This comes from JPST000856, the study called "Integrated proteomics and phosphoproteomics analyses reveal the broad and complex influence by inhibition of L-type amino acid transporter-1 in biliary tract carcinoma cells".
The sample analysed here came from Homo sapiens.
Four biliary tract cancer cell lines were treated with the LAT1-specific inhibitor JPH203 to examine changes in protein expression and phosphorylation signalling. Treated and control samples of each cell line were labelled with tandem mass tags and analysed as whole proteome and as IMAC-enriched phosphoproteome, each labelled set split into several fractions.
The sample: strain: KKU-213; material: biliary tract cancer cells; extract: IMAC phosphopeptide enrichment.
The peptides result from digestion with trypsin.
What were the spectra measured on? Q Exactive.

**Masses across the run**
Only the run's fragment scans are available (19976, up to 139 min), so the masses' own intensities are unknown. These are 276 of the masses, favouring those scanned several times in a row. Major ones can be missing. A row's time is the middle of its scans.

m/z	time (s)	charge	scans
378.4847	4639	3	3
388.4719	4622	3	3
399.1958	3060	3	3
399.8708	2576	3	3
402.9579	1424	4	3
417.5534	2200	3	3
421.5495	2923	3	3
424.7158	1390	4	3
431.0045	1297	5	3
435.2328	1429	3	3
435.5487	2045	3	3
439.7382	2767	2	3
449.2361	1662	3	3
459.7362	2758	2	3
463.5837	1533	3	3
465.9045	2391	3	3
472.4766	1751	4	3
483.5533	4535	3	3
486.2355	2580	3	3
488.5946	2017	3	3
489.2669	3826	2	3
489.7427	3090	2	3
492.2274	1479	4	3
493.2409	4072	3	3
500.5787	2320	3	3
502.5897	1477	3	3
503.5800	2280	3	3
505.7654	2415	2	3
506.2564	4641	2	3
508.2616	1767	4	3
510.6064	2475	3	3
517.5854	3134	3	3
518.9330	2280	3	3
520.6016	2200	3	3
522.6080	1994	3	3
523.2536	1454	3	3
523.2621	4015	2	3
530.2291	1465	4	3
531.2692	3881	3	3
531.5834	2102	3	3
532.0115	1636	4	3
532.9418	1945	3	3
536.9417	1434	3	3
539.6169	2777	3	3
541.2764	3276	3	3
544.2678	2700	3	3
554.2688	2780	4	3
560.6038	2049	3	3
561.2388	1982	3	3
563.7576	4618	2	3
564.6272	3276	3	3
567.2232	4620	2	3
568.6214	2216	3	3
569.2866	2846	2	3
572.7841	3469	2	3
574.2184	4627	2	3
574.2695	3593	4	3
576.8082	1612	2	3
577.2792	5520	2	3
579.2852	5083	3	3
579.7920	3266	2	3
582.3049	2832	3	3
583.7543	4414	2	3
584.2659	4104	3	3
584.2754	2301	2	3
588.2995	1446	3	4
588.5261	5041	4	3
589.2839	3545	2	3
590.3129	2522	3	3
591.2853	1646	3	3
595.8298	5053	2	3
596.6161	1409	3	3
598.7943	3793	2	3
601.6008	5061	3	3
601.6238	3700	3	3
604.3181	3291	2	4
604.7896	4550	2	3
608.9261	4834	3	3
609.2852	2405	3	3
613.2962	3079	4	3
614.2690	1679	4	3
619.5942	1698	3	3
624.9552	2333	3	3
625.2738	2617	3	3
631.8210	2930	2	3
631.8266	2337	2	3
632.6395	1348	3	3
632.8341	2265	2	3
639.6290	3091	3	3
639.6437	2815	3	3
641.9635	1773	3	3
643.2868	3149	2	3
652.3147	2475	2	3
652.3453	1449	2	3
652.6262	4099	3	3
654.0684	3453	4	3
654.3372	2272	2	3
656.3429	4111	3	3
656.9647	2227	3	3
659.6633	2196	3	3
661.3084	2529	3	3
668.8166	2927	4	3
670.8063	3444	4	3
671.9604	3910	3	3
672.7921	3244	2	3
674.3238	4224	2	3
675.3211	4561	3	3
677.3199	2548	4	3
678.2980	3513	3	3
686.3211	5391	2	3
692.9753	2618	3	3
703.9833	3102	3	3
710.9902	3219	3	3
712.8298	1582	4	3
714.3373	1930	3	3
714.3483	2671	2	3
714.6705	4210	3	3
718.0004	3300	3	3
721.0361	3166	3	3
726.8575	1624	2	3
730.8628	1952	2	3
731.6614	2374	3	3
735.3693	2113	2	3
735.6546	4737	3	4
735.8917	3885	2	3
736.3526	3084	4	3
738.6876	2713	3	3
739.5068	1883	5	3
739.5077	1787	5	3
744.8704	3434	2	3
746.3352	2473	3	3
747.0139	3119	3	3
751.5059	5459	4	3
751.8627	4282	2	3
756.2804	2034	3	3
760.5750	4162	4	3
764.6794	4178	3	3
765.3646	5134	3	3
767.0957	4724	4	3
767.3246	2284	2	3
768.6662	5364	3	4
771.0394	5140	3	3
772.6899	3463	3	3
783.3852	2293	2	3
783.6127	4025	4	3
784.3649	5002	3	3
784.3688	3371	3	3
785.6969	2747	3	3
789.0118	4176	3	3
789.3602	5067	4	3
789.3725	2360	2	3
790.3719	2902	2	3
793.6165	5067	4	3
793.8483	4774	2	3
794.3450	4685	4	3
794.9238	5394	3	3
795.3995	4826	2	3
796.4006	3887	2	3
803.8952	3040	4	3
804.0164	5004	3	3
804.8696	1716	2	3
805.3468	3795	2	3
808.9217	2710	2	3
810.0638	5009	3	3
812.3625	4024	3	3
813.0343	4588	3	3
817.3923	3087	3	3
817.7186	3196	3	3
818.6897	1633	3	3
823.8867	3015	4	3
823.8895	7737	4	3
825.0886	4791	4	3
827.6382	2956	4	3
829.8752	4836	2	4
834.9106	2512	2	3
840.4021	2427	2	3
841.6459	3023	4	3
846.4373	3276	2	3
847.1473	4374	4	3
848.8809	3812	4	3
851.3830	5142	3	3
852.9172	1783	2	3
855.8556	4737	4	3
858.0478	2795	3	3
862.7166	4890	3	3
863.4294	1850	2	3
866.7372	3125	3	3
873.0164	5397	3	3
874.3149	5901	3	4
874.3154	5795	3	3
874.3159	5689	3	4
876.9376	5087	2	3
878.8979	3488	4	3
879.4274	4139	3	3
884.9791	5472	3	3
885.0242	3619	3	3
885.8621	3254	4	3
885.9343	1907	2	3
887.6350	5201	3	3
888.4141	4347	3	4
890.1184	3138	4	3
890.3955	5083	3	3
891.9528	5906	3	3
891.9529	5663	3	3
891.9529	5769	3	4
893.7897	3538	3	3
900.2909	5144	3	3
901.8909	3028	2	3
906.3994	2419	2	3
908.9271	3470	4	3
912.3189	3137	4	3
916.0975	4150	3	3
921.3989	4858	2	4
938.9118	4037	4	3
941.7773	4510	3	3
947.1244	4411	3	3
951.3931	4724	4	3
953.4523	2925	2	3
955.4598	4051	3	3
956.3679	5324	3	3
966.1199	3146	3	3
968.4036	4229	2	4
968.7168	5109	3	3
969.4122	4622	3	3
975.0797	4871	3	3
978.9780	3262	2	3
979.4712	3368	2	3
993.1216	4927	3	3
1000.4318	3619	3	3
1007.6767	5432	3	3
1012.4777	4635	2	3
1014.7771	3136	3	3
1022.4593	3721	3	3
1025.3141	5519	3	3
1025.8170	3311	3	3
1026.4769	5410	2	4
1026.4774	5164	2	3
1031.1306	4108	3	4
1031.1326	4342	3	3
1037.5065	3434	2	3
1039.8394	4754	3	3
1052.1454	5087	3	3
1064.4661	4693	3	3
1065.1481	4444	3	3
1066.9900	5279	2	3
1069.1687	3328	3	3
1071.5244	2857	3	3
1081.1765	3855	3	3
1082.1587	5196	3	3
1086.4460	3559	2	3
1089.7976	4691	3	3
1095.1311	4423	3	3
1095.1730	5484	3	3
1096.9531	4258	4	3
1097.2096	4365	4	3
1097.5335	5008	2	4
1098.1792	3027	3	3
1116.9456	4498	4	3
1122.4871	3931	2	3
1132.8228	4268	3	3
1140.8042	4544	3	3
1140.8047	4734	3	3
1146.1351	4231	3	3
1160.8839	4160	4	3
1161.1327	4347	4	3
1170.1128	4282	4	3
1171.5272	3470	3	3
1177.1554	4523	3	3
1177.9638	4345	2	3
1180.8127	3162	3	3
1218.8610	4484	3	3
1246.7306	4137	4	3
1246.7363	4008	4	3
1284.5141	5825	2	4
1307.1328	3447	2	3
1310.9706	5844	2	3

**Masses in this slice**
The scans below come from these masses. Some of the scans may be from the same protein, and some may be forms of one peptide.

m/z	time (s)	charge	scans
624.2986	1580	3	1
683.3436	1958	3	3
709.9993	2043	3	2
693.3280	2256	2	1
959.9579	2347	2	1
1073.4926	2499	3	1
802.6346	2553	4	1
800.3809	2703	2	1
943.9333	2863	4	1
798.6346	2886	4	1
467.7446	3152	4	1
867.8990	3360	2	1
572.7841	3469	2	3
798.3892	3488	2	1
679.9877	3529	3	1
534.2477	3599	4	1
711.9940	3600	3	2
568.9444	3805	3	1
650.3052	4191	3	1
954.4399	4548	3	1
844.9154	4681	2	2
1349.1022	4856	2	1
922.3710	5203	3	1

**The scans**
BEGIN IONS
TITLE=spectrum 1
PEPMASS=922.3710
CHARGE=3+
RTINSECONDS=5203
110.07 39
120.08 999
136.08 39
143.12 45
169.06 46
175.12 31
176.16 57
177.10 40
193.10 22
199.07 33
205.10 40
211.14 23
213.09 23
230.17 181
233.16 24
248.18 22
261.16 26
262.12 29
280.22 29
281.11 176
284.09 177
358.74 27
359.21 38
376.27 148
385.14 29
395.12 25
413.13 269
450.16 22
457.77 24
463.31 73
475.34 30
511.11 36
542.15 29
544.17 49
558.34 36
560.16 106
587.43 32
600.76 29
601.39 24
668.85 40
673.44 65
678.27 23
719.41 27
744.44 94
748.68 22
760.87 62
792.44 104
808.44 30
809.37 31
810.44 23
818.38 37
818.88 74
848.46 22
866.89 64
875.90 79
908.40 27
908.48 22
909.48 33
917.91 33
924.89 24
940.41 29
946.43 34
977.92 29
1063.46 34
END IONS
Annotated peaks: none
Candidate sequences: none found

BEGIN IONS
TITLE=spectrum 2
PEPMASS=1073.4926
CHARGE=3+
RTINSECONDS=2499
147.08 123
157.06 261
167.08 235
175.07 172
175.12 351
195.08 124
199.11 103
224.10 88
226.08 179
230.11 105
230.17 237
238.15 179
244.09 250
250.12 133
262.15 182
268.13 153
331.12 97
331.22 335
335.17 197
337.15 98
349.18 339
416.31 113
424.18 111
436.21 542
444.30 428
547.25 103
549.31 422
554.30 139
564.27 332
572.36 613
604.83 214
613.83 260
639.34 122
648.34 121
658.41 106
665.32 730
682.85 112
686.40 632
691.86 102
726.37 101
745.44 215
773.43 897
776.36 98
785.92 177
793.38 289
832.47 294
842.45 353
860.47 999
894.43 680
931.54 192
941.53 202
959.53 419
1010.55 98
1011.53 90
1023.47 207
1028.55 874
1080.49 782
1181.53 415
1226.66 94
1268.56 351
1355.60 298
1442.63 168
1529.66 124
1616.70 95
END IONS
Annotated peaks: none
Candidate sequences: no peptide assigned

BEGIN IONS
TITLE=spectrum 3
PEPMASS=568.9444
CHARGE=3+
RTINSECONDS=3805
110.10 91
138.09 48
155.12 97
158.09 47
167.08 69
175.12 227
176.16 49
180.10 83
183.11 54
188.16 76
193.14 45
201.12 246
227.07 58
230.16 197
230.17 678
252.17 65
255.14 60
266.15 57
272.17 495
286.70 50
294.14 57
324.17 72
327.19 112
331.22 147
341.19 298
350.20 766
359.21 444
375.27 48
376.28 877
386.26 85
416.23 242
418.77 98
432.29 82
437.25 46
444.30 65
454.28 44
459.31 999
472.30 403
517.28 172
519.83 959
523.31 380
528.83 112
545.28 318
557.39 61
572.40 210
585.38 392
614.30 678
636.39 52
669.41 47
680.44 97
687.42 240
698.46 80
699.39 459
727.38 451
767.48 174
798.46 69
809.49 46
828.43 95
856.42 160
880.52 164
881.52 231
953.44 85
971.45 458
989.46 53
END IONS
Annotated peaks:
- y2-CH4SO, 459.31
- y1, 376.28
- b4-H3PO4, 614.30
- cleaved tag, 230.17
- b7-H3PO4, 971.45
- b5-H3PO4, 727.38
- b1, 359.21
- y2, 523.31
- b3, 545.28
- b2, 416.23
- y4-CH4SO, 687.42
- y3-CH4SO, 572.40
- a3, 517.28
- b6-H3PO4, 856.42
- a1, 331.22
- y3, 636.39
Candidate sequences:
* [TMT6plex]-EGES[Phospho]LEDLM[Oxidation]K[TMT6plex] (very strong, 99%)

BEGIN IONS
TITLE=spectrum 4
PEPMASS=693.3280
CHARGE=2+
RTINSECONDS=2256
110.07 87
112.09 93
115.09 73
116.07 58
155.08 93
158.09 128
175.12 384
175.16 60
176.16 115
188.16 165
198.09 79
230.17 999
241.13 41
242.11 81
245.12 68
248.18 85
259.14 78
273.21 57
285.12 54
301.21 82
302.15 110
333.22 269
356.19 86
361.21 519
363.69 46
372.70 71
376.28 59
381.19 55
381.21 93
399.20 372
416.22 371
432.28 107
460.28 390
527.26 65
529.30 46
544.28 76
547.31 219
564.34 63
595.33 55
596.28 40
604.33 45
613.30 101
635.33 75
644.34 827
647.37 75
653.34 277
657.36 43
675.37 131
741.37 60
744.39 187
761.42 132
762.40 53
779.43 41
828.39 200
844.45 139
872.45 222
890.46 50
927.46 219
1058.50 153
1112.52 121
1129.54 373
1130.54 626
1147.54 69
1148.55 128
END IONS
Annotated peaks:
- cleaved tag, 230.17
- p-H3PO4 2+, 644.34
- b1, 361.21
- b2, 460.28
- y1, 175.12
- y4-NH3, 399.20
- y4, 416.22
- a1, 333.22
- b6-H3PO4, 872.45
- b3, 547.31
- y9-H3PO4, 927.46
- y8-H3PO4, 828.39
- b5-H3PO4, 744.39
- b4, 675.37
- y1-NH3, 158.09
- y3-NH3, 302.15
- a2, 432.28
- y6-H3PO4, 613.30
- immonium R-NH3, 112.09
- PG internal, 155.08
- PGS internal, 242.11
- y5, 544.28
- a4, 647.37
- y2-NH3, 245.12
- y5-NH3, 527.26
- y7-H3PO4, 741.37
- b3-H2O, 529.30
- b4-H2O, 657.36
Candidate sequences:
* [TMT6plex]-MVSQS[Phospho]QPGSR (very strong, 99%)

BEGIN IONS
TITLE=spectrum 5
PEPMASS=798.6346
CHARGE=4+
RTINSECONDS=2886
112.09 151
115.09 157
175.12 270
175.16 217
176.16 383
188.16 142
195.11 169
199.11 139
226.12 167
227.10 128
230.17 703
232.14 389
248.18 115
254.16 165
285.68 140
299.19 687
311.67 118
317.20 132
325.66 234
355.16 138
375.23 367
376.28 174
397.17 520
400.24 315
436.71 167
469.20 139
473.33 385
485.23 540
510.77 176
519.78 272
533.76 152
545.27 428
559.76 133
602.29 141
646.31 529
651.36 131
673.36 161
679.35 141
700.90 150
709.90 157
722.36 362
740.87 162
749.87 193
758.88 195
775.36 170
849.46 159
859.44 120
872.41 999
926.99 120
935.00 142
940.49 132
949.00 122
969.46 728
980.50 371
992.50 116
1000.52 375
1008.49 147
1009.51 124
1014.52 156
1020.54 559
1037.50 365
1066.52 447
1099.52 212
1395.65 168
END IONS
Annotated peaks:
- y8, 872.41
- y9, 969.46
- cleaved tag, 230.17
- b7-H3PO4, 1020.54
- y9 2+, 485.23
- y6, 646.31
- b1, 397.17
- y10, 1066.52
- y5, 545.27
- y2, 232.14
- y19 2+, 1037.50
- PRPQQD internal, 722.36
- y1, 175.12
- b3 2+, 325.66
- b7-H3PO4 2+, 510.77
- y7, 775.36
- PP internal, 195.11
- y13, 1395.65
- y8 2+, 436.71
- PQ internal, 226.12
- PR internal, 254.16
- b16-H3PO4 2+, 1014.52
- y10 2+, 533.76
- immonium R-NH3, 112.09
- PARPQE internal, 679.35
- PT internal, 199.11
- PQQD internal, 469.20
- PQE internal, 355.16
- b7 2+, 559.76
- EP internal, 227.10
- b15-H3PO4 2+, 949.00
Candidate sequences:
* [TMT6plex]-S[Phospho]PRPQQDPARPQEPTMPPPETPSEGR (very strong, 99%)

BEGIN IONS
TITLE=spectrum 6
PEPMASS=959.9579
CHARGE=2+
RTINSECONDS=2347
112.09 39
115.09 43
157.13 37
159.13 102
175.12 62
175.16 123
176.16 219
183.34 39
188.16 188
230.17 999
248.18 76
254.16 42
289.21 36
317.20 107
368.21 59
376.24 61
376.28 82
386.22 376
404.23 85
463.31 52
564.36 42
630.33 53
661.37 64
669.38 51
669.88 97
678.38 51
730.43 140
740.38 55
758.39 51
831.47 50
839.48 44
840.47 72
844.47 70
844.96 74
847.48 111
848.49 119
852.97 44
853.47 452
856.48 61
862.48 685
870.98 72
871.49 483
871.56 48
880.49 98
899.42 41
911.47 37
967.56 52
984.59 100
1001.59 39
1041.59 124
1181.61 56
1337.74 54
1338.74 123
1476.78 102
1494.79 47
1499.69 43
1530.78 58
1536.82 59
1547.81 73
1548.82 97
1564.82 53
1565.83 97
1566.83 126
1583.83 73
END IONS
Annotated peaks:
- cleaved tag, 230.17
- b2-H3PO4, 386.22
- y5-H3PO4, 730.43
- b1, 317.20
- y1, 376.28
- b5-H3PO4, 740.38
- y10-H3PO4, 1337.74
- y2, 463.31
- y10-H3PO4 2+, 669.38
- y3, 564.36
- immonium R-NH3, 112.09
- a1, 289.21
Candidate sequences:
* [TMT6plex]-SS[Phospho]PEQPRPS[Phospho]TSK[TMT6plex] (strong, 85%)

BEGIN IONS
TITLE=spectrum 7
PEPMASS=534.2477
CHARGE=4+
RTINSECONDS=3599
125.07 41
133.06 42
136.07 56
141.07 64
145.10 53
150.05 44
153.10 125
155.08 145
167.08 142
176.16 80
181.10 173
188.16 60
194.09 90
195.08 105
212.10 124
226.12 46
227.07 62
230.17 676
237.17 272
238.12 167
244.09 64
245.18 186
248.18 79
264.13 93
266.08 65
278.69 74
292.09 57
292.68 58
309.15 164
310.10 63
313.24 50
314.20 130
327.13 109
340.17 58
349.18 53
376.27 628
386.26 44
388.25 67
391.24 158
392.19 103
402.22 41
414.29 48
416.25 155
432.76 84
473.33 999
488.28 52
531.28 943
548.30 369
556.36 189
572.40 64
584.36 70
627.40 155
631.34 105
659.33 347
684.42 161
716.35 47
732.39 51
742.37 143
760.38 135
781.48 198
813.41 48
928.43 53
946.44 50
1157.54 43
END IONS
Annotated peaks:
- y2, 473.33
- b2, 531.28
- cleaved tag, 230.17
- y1, 376.27
- b3, 659.33
- y2 2+, 237.17
- y6-H3PO4, 781.48
- y3-H3PO4, 556.36
- y5-H3PO4, 684.42
- y6-H3PO4 2+, 391.24
- b1, 416.25
- y4-H3PO4, 627.40
- PG internal, 155.08
- b4-H2O, 742.37
- b4, 760.38
- y4-H3PO4 2+, 314.20
- a3, 631.34
- y3-H3PO4 2+, 278.69
- a1, 388.25
- DQ internal, 244.09
- b6-H2O, 928.43
- a4, 732.39
- b6, 946.44
- b5-H2O, 813.41
- PGA internal, 226.12
- b8-H3PO4, 1157.54
Candidate sequences:
* [TMT6plex]-WDQTADQT[Phospho]PGAT[Phospho]PK[TMT6plex] (very strong, 98%)

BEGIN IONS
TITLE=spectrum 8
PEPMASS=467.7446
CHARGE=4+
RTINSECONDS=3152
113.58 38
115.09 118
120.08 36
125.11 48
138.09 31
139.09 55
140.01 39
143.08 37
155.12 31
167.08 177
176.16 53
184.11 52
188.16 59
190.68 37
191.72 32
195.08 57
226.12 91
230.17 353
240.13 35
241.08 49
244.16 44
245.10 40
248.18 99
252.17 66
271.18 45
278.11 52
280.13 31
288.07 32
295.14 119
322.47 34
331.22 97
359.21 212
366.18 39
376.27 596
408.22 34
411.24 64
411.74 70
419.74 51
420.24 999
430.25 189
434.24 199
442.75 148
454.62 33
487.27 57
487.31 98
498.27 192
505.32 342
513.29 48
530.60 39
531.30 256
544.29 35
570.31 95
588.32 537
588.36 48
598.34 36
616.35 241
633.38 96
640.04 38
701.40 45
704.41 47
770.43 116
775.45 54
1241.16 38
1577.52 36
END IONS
Annotated peaks:
- y1, 376.27
- b4, 588.32
- cleaved tag, 230.17
- y2, 505.32
- b3, 531.30
- y3-NH3, 616.35
- b1, 359.21
- b2, 430.25
- AA-CO internal, 115.09
- b6-H3PO4, 770.43
- y2-H2O, 487.31
- a1, 331.22
- y3, 633.38
- b4-H2O, 570.31
- PQ internal, 226.12
- y5, 775.45
- b3-H2O, 513.29
- y4, 704.41
- b5, 701.40
- y2-H2O 2+, 244.16
- AA internal, 143.08
Candidate sequences:
* [TMT6plex]-EATGLS[Phospho]PQAAQEK[TMT6plex] (very strong, 99%)

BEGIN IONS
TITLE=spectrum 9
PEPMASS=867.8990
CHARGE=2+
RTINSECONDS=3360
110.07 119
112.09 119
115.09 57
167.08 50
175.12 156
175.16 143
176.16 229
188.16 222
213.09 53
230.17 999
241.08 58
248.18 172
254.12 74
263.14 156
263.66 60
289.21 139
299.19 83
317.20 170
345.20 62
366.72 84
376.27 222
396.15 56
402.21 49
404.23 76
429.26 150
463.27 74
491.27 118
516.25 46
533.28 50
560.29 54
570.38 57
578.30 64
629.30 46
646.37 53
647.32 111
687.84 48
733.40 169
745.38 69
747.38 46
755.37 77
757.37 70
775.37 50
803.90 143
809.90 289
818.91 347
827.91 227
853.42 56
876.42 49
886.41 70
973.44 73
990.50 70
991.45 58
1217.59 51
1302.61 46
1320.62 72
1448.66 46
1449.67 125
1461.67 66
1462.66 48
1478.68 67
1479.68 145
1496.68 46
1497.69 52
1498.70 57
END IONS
Annotated peaks:
- cleaved tag, 230.17
- p-H3PO4 2+, 818.91
- b1, 317.20
- y6, 733.40
- y2, 263.14
- a1, 289.21
- immonium R-NH3, 112.09
- b3, 491.27
- b5-H3PO4, 647.32
- b2, 404.23
- a3, 463.27
- y12-H3PO4, 1320.62
- y8, 990.50
- b4, 578.30
- b8-H3PO4, 991.45
- b4-H2O, 560.29
- y5, 646.37
- y4, 533.28
- b6-H3PO4, 775.37
- y3-NH3, 402.21
- b11-H3PO4 2+, 687.84
- y4-NH3, 516.25
Candidate sequences:
* [TMT6plex]-SSSSS[Phospho]QESLNRPF (strong, 90%)
* [TMT6plex]-SSSS[Phospho]SQESLNRPF (very weak, 5%)

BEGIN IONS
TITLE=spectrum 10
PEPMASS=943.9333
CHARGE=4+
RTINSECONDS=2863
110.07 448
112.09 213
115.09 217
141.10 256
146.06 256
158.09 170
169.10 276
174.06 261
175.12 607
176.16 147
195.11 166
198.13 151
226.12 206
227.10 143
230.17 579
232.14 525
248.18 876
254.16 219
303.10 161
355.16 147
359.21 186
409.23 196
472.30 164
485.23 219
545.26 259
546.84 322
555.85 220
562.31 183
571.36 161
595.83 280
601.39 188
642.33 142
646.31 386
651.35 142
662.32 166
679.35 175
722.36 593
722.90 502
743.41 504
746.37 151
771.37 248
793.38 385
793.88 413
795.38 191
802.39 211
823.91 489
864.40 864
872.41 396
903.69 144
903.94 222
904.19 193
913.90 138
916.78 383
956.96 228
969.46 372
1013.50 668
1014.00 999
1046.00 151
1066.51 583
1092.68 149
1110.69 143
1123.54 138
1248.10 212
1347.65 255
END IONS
Compared with scan 5, the neutral mass is about 581.19 Da heavier. The peaks in common include scan 5's y1, y2, y5, y6, y8, y9, y9 2+ and y10.
Annotated peaks:
- b8-H3PO4, 864.40
- y1, 175.12
- PRPQQD internal, 722.36
- y10, 1066.51
- y2, 232.14
- b14-H3PO4 2+ iso1, 793.88
- y8, 872.41
- y6, 646.31
- b14-H3PO4 2+, 793.38
- y9, 969.46
- b1, 174.06
- y5, 545.26
- a1, 146.06
- y13-CH4SO, 1347.65
- y9 2+, 485.23
- immonium R-NH3, 112.09
- b7, 795.38
- PARPQE internal, 679.35
- y1-NH3, 158.09
- b2, 303.10
- PQE internal, 355.16
Candidate sequences:
* [Acetyl]-MEPAPARS[Phospho]PRPQQDPARPQEPTM[Oxidation]PPPETPSEGR (strong, 85%)

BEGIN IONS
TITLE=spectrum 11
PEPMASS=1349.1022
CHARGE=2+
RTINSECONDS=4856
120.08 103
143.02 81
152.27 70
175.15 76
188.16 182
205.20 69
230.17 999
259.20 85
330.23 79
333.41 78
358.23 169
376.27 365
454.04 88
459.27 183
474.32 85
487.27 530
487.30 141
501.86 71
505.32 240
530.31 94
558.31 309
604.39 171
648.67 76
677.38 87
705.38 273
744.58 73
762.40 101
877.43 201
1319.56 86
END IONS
Annotated peaks:
- cleaved tag, 230.17
- b3, 487.27
- y1, 376.27
- b4, 558.31
- b5, 705.38
- y2, 505.32
- b7, 877.43
- a3, 459.27
- y3, 604.39
- b2, 358.23
- y2-H2O, 487.30
- immonium F, 120.08
- b6, 762.40
- a4, 530.31
- a5, 677.38
- b11-H3PO4, 1319.56
- a1, 259.20
- a2, 330.23
Candidate sequences:
* [TMT6plex]-GAEAFGDS[Phospho]EEDGEDVFEVEK[TMT6plex] (very strong, 99%)

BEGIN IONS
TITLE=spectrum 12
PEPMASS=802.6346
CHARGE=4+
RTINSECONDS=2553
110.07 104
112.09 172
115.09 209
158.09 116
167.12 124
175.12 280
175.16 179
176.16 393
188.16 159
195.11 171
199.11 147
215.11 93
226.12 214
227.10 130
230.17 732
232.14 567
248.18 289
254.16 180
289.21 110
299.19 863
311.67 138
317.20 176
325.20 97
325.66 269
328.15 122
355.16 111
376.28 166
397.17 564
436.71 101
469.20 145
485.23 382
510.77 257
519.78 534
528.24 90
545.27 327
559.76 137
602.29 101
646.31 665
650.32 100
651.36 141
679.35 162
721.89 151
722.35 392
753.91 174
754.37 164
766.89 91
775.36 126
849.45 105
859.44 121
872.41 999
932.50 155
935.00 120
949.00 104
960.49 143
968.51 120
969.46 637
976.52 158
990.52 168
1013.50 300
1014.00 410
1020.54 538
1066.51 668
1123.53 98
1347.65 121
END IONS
Against scan 5, the neutral mass is about 16.00 Da heavier. Shared peaks include scan 5's y5, y6, y7, y8, y8 2+, y9, y9 2+ and y10.
Annotated peaks:
- y8, 872.41
- cleaved tag, 230.17
- y10, 1066.51
- y6, 646.31
- y9, 969.46
- y2, 232.14
- b1, 397.17
- b7-H3PO4, 1020.54
- PRPQQD internal, 722.35
- y9 2+, 485.23
- y5, 545.27
- y1, 175.12
- b3 2+, 325.66
- b7-H3PO4 2+, 510.77
- PQ internal, 226.12
- PR internal, 254.16
- immonium R-NH3, 112.09
- PP internal, 195.11
- PARPQE internal, 679.35
- PT internal, 199.11
- PQQD internal, 469.20
- b7 2+, 559.76
- EP internal, 227.10
- y7, 775.36
- PP-CO internal, 167.12
- EPT internal, 328.15
- y13-CH4SO, 1347.65
- y1-NH3, 158.09
- PQE internal, 355.16
- b15-H3PO4 2+, 949.00
- y8 2+, 436.71
- b3, 650.32
- b4-H3PO4 2+, 325.20
- y2-NH3, 215.11
- y5-NH3, 528.24
Candidate sequences:
* [TMT6plex]-S[Phospho]PRPQQDPARPQEPTM[Oxidation]PPPETPSEGR (very strong, 99%)

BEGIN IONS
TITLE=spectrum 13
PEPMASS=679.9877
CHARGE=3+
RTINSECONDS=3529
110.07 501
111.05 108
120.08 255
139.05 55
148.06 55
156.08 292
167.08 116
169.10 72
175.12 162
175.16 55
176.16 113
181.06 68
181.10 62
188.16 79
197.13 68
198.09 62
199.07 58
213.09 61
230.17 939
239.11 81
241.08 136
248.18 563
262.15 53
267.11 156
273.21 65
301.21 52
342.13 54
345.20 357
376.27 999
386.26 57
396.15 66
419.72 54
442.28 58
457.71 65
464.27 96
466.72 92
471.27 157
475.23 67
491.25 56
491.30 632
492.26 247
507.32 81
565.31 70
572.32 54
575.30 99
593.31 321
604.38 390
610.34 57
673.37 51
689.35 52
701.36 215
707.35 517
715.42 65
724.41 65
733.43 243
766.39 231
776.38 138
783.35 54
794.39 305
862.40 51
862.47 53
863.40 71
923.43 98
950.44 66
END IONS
Annotated peaks:
- y1, 376.27
- cleaved tag, 230.17
- y2, 491.30
- b4, 707.35
- y3, 604.38
- b1, 345.20
- b3, 593.31
- b5, 794.39
- immonium F, 120.08
- b2, 492.26
- y4, 733.43
- a5, 766.39
- b5-H2O, 776.38
- b3-H2O, 575.30
- a2, 464.27
- b6-H3PO4, 863.40
- a3, 565.31
- b7-H3PO4, 950.44
- y4-H2O, 715.42
- y5, 862.47
- b4-H2O, 689.35
Candidate sequences:
* [TMT6plex]-DFTNSS[Phospho]SQEEIDK[TMT6plex] (weak, 50%)
* [TMT6plex]-DFTNSSS[Phospho]QEEIDK[TMT6plex] (weak, 45%)

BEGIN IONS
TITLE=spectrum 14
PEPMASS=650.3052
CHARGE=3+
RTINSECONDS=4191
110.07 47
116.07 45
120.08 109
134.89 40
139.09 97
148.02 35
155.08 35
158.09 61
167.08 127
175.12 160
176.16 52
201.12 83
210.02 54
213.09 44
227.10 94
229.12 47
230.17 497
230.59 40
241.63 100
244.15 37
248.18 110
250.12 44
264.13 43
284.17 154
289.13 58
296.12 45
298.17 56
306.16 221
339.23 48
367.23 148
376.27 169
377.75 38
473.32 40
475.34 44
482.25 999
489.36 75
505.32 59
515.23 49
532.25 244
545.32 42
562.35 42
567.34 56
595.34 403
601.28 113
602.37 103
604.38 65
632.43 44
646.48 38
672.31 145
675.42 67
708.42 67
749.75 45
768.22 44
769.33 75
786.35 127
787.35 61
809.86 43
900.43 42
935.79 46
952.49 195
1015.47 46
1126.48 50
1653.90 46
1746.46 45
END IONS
Annotated peaks:
- b2, 482.25
- cleaved tag, 230.17
- b3, 595.34
- y4, 532.25
- y2, 306.16
- b6, 952.49
- y1, 175.12
- b1, 367.23
- y6-H3PO4, 672.31
- y7-H3PO4, 786.35
- y5-H3PO4, 601.28
- b2 2+, 241.63
- PE internal, 227.10
- DI-CO internal, 201.12
- b4, 708.42
- y1-NH3, 158.09
- y2-NH3, 289.13
- a3, 567.34
- b3 2+, 298.17
- y4-NH3, 515.23
- a1, 339.23
- DI internal, 229.12
- immonium H, 110.07
Candidate sequences:
* [TMT6plex]-HDILEDINAS[Phospho]PEMR (very strong, 99%)

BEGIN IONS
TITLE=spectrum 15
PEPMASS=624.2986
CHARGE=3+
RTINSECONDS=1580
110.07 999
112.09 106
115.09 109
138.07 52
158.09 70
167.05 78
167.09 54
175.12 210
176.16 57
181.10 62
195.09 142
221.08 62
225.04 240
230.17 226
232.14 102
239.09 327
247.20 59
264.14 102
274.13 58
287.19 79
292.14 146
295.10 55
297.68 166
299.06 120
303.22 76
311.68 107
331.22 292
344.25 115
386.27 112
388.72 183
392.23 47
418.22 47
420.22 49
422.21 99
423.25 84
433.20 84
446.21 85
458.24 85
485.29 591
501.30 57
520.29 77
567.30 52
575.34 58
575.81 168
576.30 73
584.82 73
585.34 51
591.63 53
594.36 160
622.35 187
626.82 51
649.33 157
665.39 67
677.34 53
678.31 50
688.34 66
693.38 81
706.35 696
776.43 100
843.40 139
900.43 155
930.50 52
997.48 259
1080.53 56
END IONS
Annotated peaks:
- immonium H, 110.07
- y8, 706.35
- b3, 485.29
- b1, 331.22
- y11, 997.48
- cleaved tag, 230.17
- y1, 175.12
- b4, 622.35
- b6-H3PO4 2+, 388.72
- a4, 594.36
- y7, 649.33
- y10, 900.43
- PGH internal, 292.14
- GH internal, 195.09
- y9, 843.40
- b4 2+, 311.68
- immonium R-NH3, 112.09
- b6-H3PO4, 776.43
- y9 2+, 422.21
- b5, 693.38
- a1, 303.22
- y1-NH3, 158.09
- a5, 665.39
- y8-H2O, 688.34
- y12-H3PO4, 1080.53
- GH-CO internal, 167.09
- p-H3PO4 3+, 591.63
- b13-H3PO4 2+, 677.34
- b8-H3PO4, 930.50
- b12-H3PO4 2+, 626.82
- y4, 420.22
Candidate sequences:
* [TMT6plex]-TPGHAT[Phospho]PGHGGATSSAR (very strong, 99%)

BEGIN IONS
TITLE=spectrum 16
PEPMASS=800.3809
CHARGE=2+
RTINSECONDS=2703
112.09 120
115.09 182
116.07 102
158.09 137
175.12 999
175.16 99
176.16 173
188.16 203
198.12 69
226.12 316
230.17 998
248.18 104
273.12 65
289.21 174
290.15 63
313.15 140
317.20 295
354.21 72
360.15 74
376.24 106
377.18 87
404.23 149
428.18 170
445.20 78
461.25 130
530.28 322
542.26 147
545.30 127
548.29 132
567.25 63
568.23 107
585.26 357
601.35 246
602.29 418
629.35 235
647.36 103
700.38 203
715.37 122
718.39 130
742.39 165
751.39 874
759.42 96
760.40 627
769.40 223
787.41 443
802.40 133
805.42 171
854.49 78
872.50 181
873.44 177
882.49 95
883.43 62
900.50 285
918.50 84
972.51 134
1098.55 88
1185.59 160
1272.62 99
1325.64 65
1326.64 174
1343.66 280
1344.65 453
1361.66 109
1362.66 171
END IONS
Annotated peaks:
- y1, 175.12
- cleaved tag, 230.17
- p-H3PO4 2+, 751.39
- b7-H3PO4, 787.41
- y5, 602.29
- y5-NH3, 585.26
- b4-H3PO4, 530.28
- PQ internal, 226.12
- b1, 317.20
- b8-H3PO4, 900.50
- b5-H3PO4, 629.35
- b6-H3PO4, 700.38
- y8, 873.44
- a1, 289.21
- PQSD internal, 428.18
- y12-H3PO4, 1185.59
- b2, 404.23
- PQS internal, 313.15
- y1-NH3, 158.09
- y9, 972.51
- y7, 802.40
- b3, 461.25
- y6, 715.37
- immonium R-NH3, 112.09
- a2, 376.24
- y11-H3PO4, 1098.55
- y3, 377.18
- y3-NH3, 360.15
- PQ-CO internal, 198.12
- y2-NH3, 273.12
- y2, 290.15
Candidate sequences:
* [TMT6plex]-SSGS[Phospho]VASLPQSDR (strong, 85%)
* [TMT6plex]-SSGSVAS[Phospho]LPQSDR (very weak, 10%)

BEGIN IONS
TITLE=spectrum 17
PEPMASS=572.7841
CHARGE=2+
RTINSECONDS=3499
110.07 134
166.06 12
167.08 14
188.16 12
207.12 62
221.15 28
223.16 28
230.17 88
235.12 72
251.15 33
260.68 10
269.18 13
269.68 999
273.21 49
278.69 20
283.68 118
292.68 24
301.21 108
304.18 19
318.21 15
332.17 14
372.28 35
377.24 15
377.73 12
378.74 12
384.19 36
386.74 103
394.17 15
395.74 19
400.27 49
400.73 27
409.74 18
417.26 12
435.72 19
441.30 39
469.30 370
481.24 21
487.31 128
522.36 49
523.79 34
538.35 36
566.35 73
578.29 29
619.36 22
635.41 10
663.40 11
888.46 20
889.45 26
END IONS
Annotated peaks:
- b3-H3PO4, 469.30
- immonium H, 110.07
- b1, 301.21
- cleaved tag, 230.17
- b4-H3PO4, 566.35
- a1, 273.21
- b2, 400.27
- y3, 384.19
- a2, 372.28
- p-H3PO4 2+, 523.79
- y5, 578.29
- b6-H3PO4 2+, 400.73
- y4, 481.24
- PPH internal, 332.17
- b5-H3PO4, 663.40
Candidate sequences:
* [TMT6plex]-AVS[Phospho]PPHLD (very strong, 99%)

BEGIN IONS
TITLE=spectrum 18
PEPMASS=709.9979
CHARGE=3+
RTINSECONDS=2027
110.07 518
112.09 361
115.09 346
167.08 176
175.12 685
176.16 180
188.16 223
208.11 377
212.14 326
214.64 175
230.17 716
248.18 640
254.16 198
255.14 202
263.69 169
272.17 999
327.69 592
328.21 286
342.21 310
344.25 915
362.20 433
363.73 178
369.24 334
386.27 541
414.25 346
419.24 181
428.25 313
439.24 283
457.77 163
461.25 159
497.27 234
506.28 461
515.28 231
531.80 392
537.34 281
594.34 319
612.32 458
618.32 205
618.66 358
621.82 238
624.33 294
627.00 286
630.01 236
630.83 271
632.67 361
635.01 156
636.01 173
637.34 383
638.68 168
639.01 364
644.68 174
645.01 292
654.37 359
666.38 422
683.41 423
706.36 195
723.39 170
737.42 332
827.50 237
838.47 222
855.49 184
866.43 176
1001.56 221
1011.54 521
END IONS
Annotated peaks:
- y2, 272.17
- cleaved tag, 230.17
- y1, 175.12
- y5 2+, 327.69
- b1, 386.27
- b8-H3PO4, 1011.54
- b8-H3PO4 2+, 506.28
- y6-H3PO4 2+, 362.20
- b4, 683.41
- b4-NH3, 666.38
- y5-NH3, 637.34
- immonium R-NH3, 112.09
- y5, 654.37
- b5-NH3, 737.42
- b6 2+, 428.25
- b4 2+, 342.21
- b3-NH3, 537.34
- a6, 827.50
- b6-NH3, 838.47
- y2-NH3, 255.14
- y2-H2O, 254.16
- b6, 855.49
- b6-H2O 2+, 419.24
- y3 2+, 214.64
- y6-H3PO4, 723.39
- y8-H3PO4 2+, 461.25
Candidate sequences:
* [TMT6plex]-RPAEATSS[Phospho]PTS[Phospho]PERPR (strong, 95%)

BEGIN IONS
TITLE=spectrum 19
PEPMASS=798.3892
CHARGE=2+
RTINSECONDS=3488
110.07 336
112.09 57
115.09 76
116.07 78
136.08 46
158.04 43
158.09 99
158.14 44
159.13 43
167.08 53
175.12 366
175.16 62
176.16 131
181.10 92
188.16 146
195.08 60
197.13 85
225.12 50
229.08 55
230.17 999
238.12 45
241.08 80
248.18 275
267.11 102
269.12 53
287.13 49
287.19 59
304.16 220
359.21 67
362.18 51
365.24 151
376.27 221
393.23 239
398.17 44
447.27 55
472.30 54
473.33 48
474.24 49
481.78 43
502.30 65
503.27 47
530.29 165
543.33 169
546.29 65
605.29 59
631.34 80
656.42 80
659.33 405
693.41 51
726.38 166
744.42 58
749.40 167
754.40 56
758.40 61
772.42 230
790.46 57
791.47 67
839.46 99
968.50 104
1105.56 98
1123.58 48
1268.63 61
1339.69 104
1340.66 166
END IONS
Annotated peaks:
- cleaved tag, 230.17
- b3, 659.33
- y1, 175.12
- immonium H, 110.07
- b1, 393.23
- b4, 772.42
- y2, 304.16
- p-H3PO4 2+, 749.40
- y6-H3PO4, 726.38
- b2, 530.29
- a1, 365.24
- y8-H3PO4, 968.50
- HE internal, 267.11
- y1-NH3, 158.09
- y7-H3PO4, 839.46
- y9-H3PO4, 1105.56
- a3, 631.34
- y4, 546.29
- a2, 502.30
- a4, 744.42
- immonium R-NH3, 112.09
- y2-NH3, 287.13
- immonium Y, 136.08
Candidate sequences:
* [TMT6plex]-YHELPT[Phospho]LEER (very strong, 99%)

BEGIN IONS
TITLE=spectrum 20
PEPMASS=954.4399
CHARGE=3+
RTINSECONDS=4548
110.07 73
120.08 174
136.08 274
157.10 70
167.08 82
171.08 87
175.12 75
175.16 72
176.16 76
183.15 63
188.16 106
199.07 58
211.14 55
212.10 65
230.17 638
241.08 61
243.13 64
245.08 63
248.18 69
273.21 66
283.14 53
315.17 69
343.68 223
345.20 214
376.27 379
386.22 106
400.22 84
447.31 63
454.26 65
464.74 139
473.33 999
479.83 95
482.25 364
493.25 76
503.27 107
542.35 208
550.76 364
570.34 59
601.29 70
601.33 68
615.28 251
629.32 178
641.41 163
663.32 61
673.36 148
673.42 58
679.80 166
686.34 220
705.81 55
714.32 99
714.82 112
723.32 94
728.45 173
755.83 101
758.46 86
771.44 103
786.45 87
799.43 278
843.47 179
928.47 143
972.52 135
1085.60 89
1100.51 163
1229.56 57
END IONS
Annotated peaks:
- y2, 473.33
- cleaved tag, 230.17
- y1, 376.27
- b2, 482.25
- b8 2+, 550.76
- b5, 799.43
- b9 2+, 615.28
- b4 2+, 343.68
- b4, 686.34
- b1, 345.20
- y3-H3PO4, 542.35
- y6-H3PO4, 843.47
- b3, 629.32
- immonium F, 120.08
- y5-H3PO4, 728.45
- b10 2+, 679.80
- y4-H3PO4, 641.41
- b8, 1100.51
- b6, 928.47
- b6 2+, 464.74
- y7-H3PO4, 972.52
- b11-H2O 2+ iso1, 714.82
- a5, 771.44
- b11-H2O 2+, 714.32
- b11 2+, 723.32
- y8-H3PO4, 1085.60
- b5 2+, 400.22
- b7 2+, 493.25
- immonium H, 110.07
- b3 2+, 315.17
- a3, 601.33
- a2, 454.26
- LE internal, 243.13
- DE internal, 245.08
- b9, 1229.56
Candidate sequences:
* [TMT6plex]-DHFGLEGDEESTMLEDSVS[Phospho]PK[TMT6plex] with an M+1 precursor (very strong, 99%)

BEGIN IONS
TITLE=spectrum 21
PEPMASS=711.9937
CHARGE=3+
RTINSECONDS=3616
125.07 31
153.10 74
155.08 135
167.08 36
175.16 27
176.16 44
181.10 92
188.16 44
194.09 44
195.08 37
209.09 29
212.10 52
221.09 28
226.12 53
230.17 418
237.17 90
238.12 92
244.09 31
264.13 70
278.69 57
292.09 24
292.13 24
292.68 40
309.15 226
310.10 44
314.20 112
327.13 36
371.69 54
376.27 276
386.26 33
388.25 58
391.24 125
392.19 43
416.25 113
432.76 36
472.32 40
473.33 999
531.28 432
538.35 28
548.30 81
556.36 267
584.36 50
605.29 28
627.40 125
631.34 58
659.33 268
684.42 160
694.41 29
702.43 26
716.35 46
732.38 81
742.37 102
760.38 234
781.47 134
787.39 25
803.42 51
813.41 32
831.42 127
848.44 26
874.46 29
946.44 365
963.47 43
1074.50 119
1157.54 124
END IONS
Same neutral mass as scan 7, at another charge and at about the same time. The peaks in common include scan 7's b1, b2, b3, b4, b6, y1, y2 and y2 2+.
Annotated peaks:
- y2, 473.33
- b2, 531.28
- cleaved tag, 230.17
- b6, 946.44
- y1, 376.27
- b3, 659.33
- y3-H3PO4, 556.36
- b4, 760.38
- y5-H3PO4, 684.42
- PG internal, 155.08
- y6-H3PO4, 781.47
- b5, 831.42
- y6-H3PO4 2+, 391.24
- y4-H3PO4, 627.40
- b8-H3PO4, 1157.54
- b7, 1074.50
- b1, 416.25
- y4-H3PO4 2+, 314.20
- b4-H2O, 742.37
- y2 2+, 237.17
- a4, 732.38
- a1, 388.25
- a3, 631.34
- y3-H3PO4 2+, 278.69
- PGA internal, 226.12
- a5, 803.42
- b5-H2O, 813.41
- DQ internal, 244.09
Candidate sequences:
* [TMT6plex]-WDQTADQT[Phospho]PGAT[Phospho]PK[TMT6plex] (very strong, 99%)

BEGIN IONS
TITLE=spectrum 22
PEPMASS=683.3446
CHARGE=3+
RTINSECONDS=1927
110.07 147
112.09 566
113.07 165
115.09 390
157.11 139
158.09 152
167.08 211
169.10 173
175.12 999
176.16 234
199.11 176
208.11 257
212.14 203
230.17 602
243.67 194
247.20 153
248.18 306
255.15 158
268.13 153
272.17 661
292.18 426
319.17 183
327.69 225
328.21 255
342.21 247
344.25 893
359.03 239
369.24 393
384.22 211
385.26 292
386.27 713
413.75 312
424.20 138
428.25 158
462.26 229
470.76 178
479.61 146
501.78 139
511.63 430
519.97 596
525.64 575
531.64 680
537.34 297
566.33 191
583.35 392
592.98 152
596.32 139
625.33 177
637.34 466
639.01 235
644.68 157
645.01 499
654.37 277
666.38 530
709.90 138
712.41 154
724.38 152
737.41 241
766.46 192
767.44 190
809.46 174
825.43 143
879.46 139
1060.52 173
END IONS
Annotated peaks:
- y1, 175.12
- b1, 386.27
- y2, 272.17
- cleaved tag, 230.17
- immonium R-NH3, 112.09
- b4-NH3, 666.38
- y5-NH3, 637.34
- b3-NH3, 537.34
- y5, 654.37
- b4 2+, 342.21
- b5-NH3, 737.41
- y5 2+, 327.69
- y5-NH3 2+, 319.17
- b6 2+, 428.25
- y2-NH3, 255.15
- y1-NH3, 158.09
- y7-NH3, 825.43
- y1-H2O, 157.11
Candidate sequences:
* [TMT6plex]-RPAEATS[Phospho]SPTSPERPR (very weak, 35%)
* [TMT6plex]-RPAEATSS[Phospho]PTSPERPR (very weak, 25%)
* [TMT6plex]-RPAEATSSPTS[Phospho]PERPR (very weak, 20%)
* [TMT6plex]-RPAEAT[Phospho]SSPTSPERPR (very weak, 5%)

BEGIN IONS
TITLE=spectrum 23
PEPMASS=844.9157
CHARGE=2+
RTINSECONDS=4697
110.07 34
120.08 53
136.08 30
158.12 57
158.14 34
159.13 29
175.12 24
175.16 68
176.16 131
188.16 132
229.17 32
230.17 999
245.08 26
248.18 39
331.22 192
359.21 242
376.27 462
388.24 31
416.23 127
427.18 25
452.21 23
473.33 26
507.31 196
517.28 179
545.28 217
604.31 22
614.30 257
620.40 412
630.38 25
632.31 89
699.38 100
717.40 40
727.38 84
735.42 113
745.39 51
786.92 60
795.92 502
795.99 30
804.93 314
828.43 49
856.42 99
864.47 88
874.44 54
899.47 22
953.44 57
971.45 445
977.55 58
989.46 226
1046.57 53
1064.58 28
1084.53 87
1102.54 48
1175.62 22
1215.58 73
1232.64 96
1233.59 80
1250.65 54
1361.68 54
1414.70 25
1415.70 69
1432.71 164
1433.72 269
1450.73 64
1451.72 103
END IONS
Relative to scan 3, the neutral mass is about 15.99 Da lighter. The peaks in common include that scan's b1, b2, b3 and y1. Moved by the same mass: that scan's y2 to 507.31, y3 to 620.40.
Annotated peaks:
- cleaved tag, 230.17
- p-H3PO4 2+, 795.92
- y1, 376.27
- b7-H3PO4, 971.45
- y3, 620.40
- b4-H3PO4, 614.30
- b1, 359.21
- b3, 545.28
- y2, 507.31
- a1, 331.22
- a3, 517.28
- b2, 416.23
- y4, 735.42
- b6-H3PO4, 856.42
- y9-H3PO4, 1232.64
- y5, 864.47
- b8-H3PO4, 1084.53
- b5-H3PO4, 727.38
- b9-H3PO4, 1215.58
- y6, 977.55
- y7-H3PO4, 1046.57
- a2, 388.24
- ED internal, 245.08
- y8-H3PO4, 1175.62
Candidate sequences:
* [TMT6plex]-EGES[Phospho]LEDLMK[TMT6plex] (very strong, 99%)

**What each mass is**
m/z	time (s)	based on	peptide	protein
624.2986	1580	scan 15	[TMT6plex]-TPGHAT[Phospho]PGHGGATSSAR	SF3B1
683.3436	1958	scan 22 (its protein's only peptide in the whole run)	[TMT6plex]-RPAEATS[Phospho]SPTSPERPR (site uncertain)	MMTAG2 (rests on one peptide)
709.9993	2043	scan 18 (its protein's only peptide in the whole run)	[TMT6plex]-RPAEATSS[Phospho]PTS[Phospho]PERPR	MMTAG2 (rests on one peptide)
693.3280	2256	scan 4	[TMT6plex]-MVSQS[Phospho]QPGSR	CLASP2
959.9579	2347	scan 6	[TMT6plex]-SS[Phospho]PEQPRPS[Phospho]TSK[TMT6plex]	PML
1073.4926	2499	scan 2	no label	-
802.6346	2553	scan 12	[TMT6plex]-S[Phospho]PRPQQDPARPQEPTM[Oxidation]PPPETPSEGR	PML
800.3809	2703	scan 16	[TMT6plex]-SSGS[Phospho]VASLPQSDR (site uncertain)	CLASP2
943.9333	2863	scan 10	[Acetyl]-MEPAPARS[Phospho]PRPQQDPARPQEPTM[Oxidation]PPPETPSEGR	PML
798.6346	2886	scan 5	[TMT6plex]-S[Phospho]PRPQQDPARPQEPTMPPPETPSEGR	PML
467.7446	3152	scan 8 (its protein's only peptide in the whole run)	[TMT6plex]-EATGLS[Phospho]PQAAQEK[TMT6plex]	ZKSCAN1 (rests on one peptide)
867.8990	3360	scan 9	[TMT6plex]-SSSSS[Phospho]QESLNRPF (site uncertain)	CLASP2
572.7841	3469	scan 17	[TMT6plex]-AVS[Phospho]PPHLD	PML
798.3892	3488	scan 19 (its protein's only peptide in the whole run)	[TMT6plex]-YHELPT[Phospho]LEER	NECTIN2 (rests on one peptide)
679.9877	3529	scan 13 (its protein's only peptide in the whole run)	[TMT6plex]-DFTNSS[Phospho]SQEEIDK[TMT6plex] (site uncertain)	PPP2R3A (rests on one peptide)
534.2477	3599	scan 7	[TMT6plex]-WDQTADQT[Phospho]PGAT[Phospho]PK[TMT6plex]	SF3B1
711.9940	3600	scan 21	[TMT6plex]-WDQTADQT[Phospho]PGAT[Phospho]PK[TMT6plex]	SF3B1
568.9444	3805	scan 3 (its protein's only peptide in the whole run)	[TMT6plex]-EGES[Phospho]LEDLM[Oxidation]K[TMT6plex]	LCP1 (rests on one peptide)
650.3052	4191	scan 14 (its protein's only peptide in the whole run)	[TMT6plex]-HDILEDINAS[Phospho]PEMR	NCOA3 (rests on one peptide)
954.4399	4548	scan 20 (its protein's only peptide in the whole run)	[TMT6plex]-DHFGLEGDEESTMLEDSVS[Phospho]PK[TMT6plex] with an M+1 precursor	TLN1 (or a close relative) (rests on one peptide)
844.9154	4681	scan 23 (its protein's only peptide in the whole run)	[TMT6plex]-EGES[Phospho]LEDLMK[TMT6plex]	LCP1 (rests on one peptide)
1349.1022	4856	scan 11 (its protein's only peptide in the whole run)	[TMT6plex]-GAEAFGDS[Phospho]EEDGEDVFEVEK[TMT6plex]	MPHOSPH8 (rests on one peptide)
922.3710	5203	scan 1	no label	-

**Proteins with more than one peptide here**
- Scans 4, 9 and 16: 3 peptides of CLIP-associating protein 2 (CLASP2, O75122). These scans cover residues 310-335 and 451-460 of its 1294 residues.
- Scans 5, 6, 10, 12 and 17: 4 peptides of Protein PML (PML, P29590). These scans cover residues 1-33 and 504-523 of its 882 residues.
- Scans 7, 15 and 21: 2 peptides of Splicing factor 3B subunit 1 (SF3B1, O75533). These scans cover residues 200-213 and 273-289 of its 1304 residues.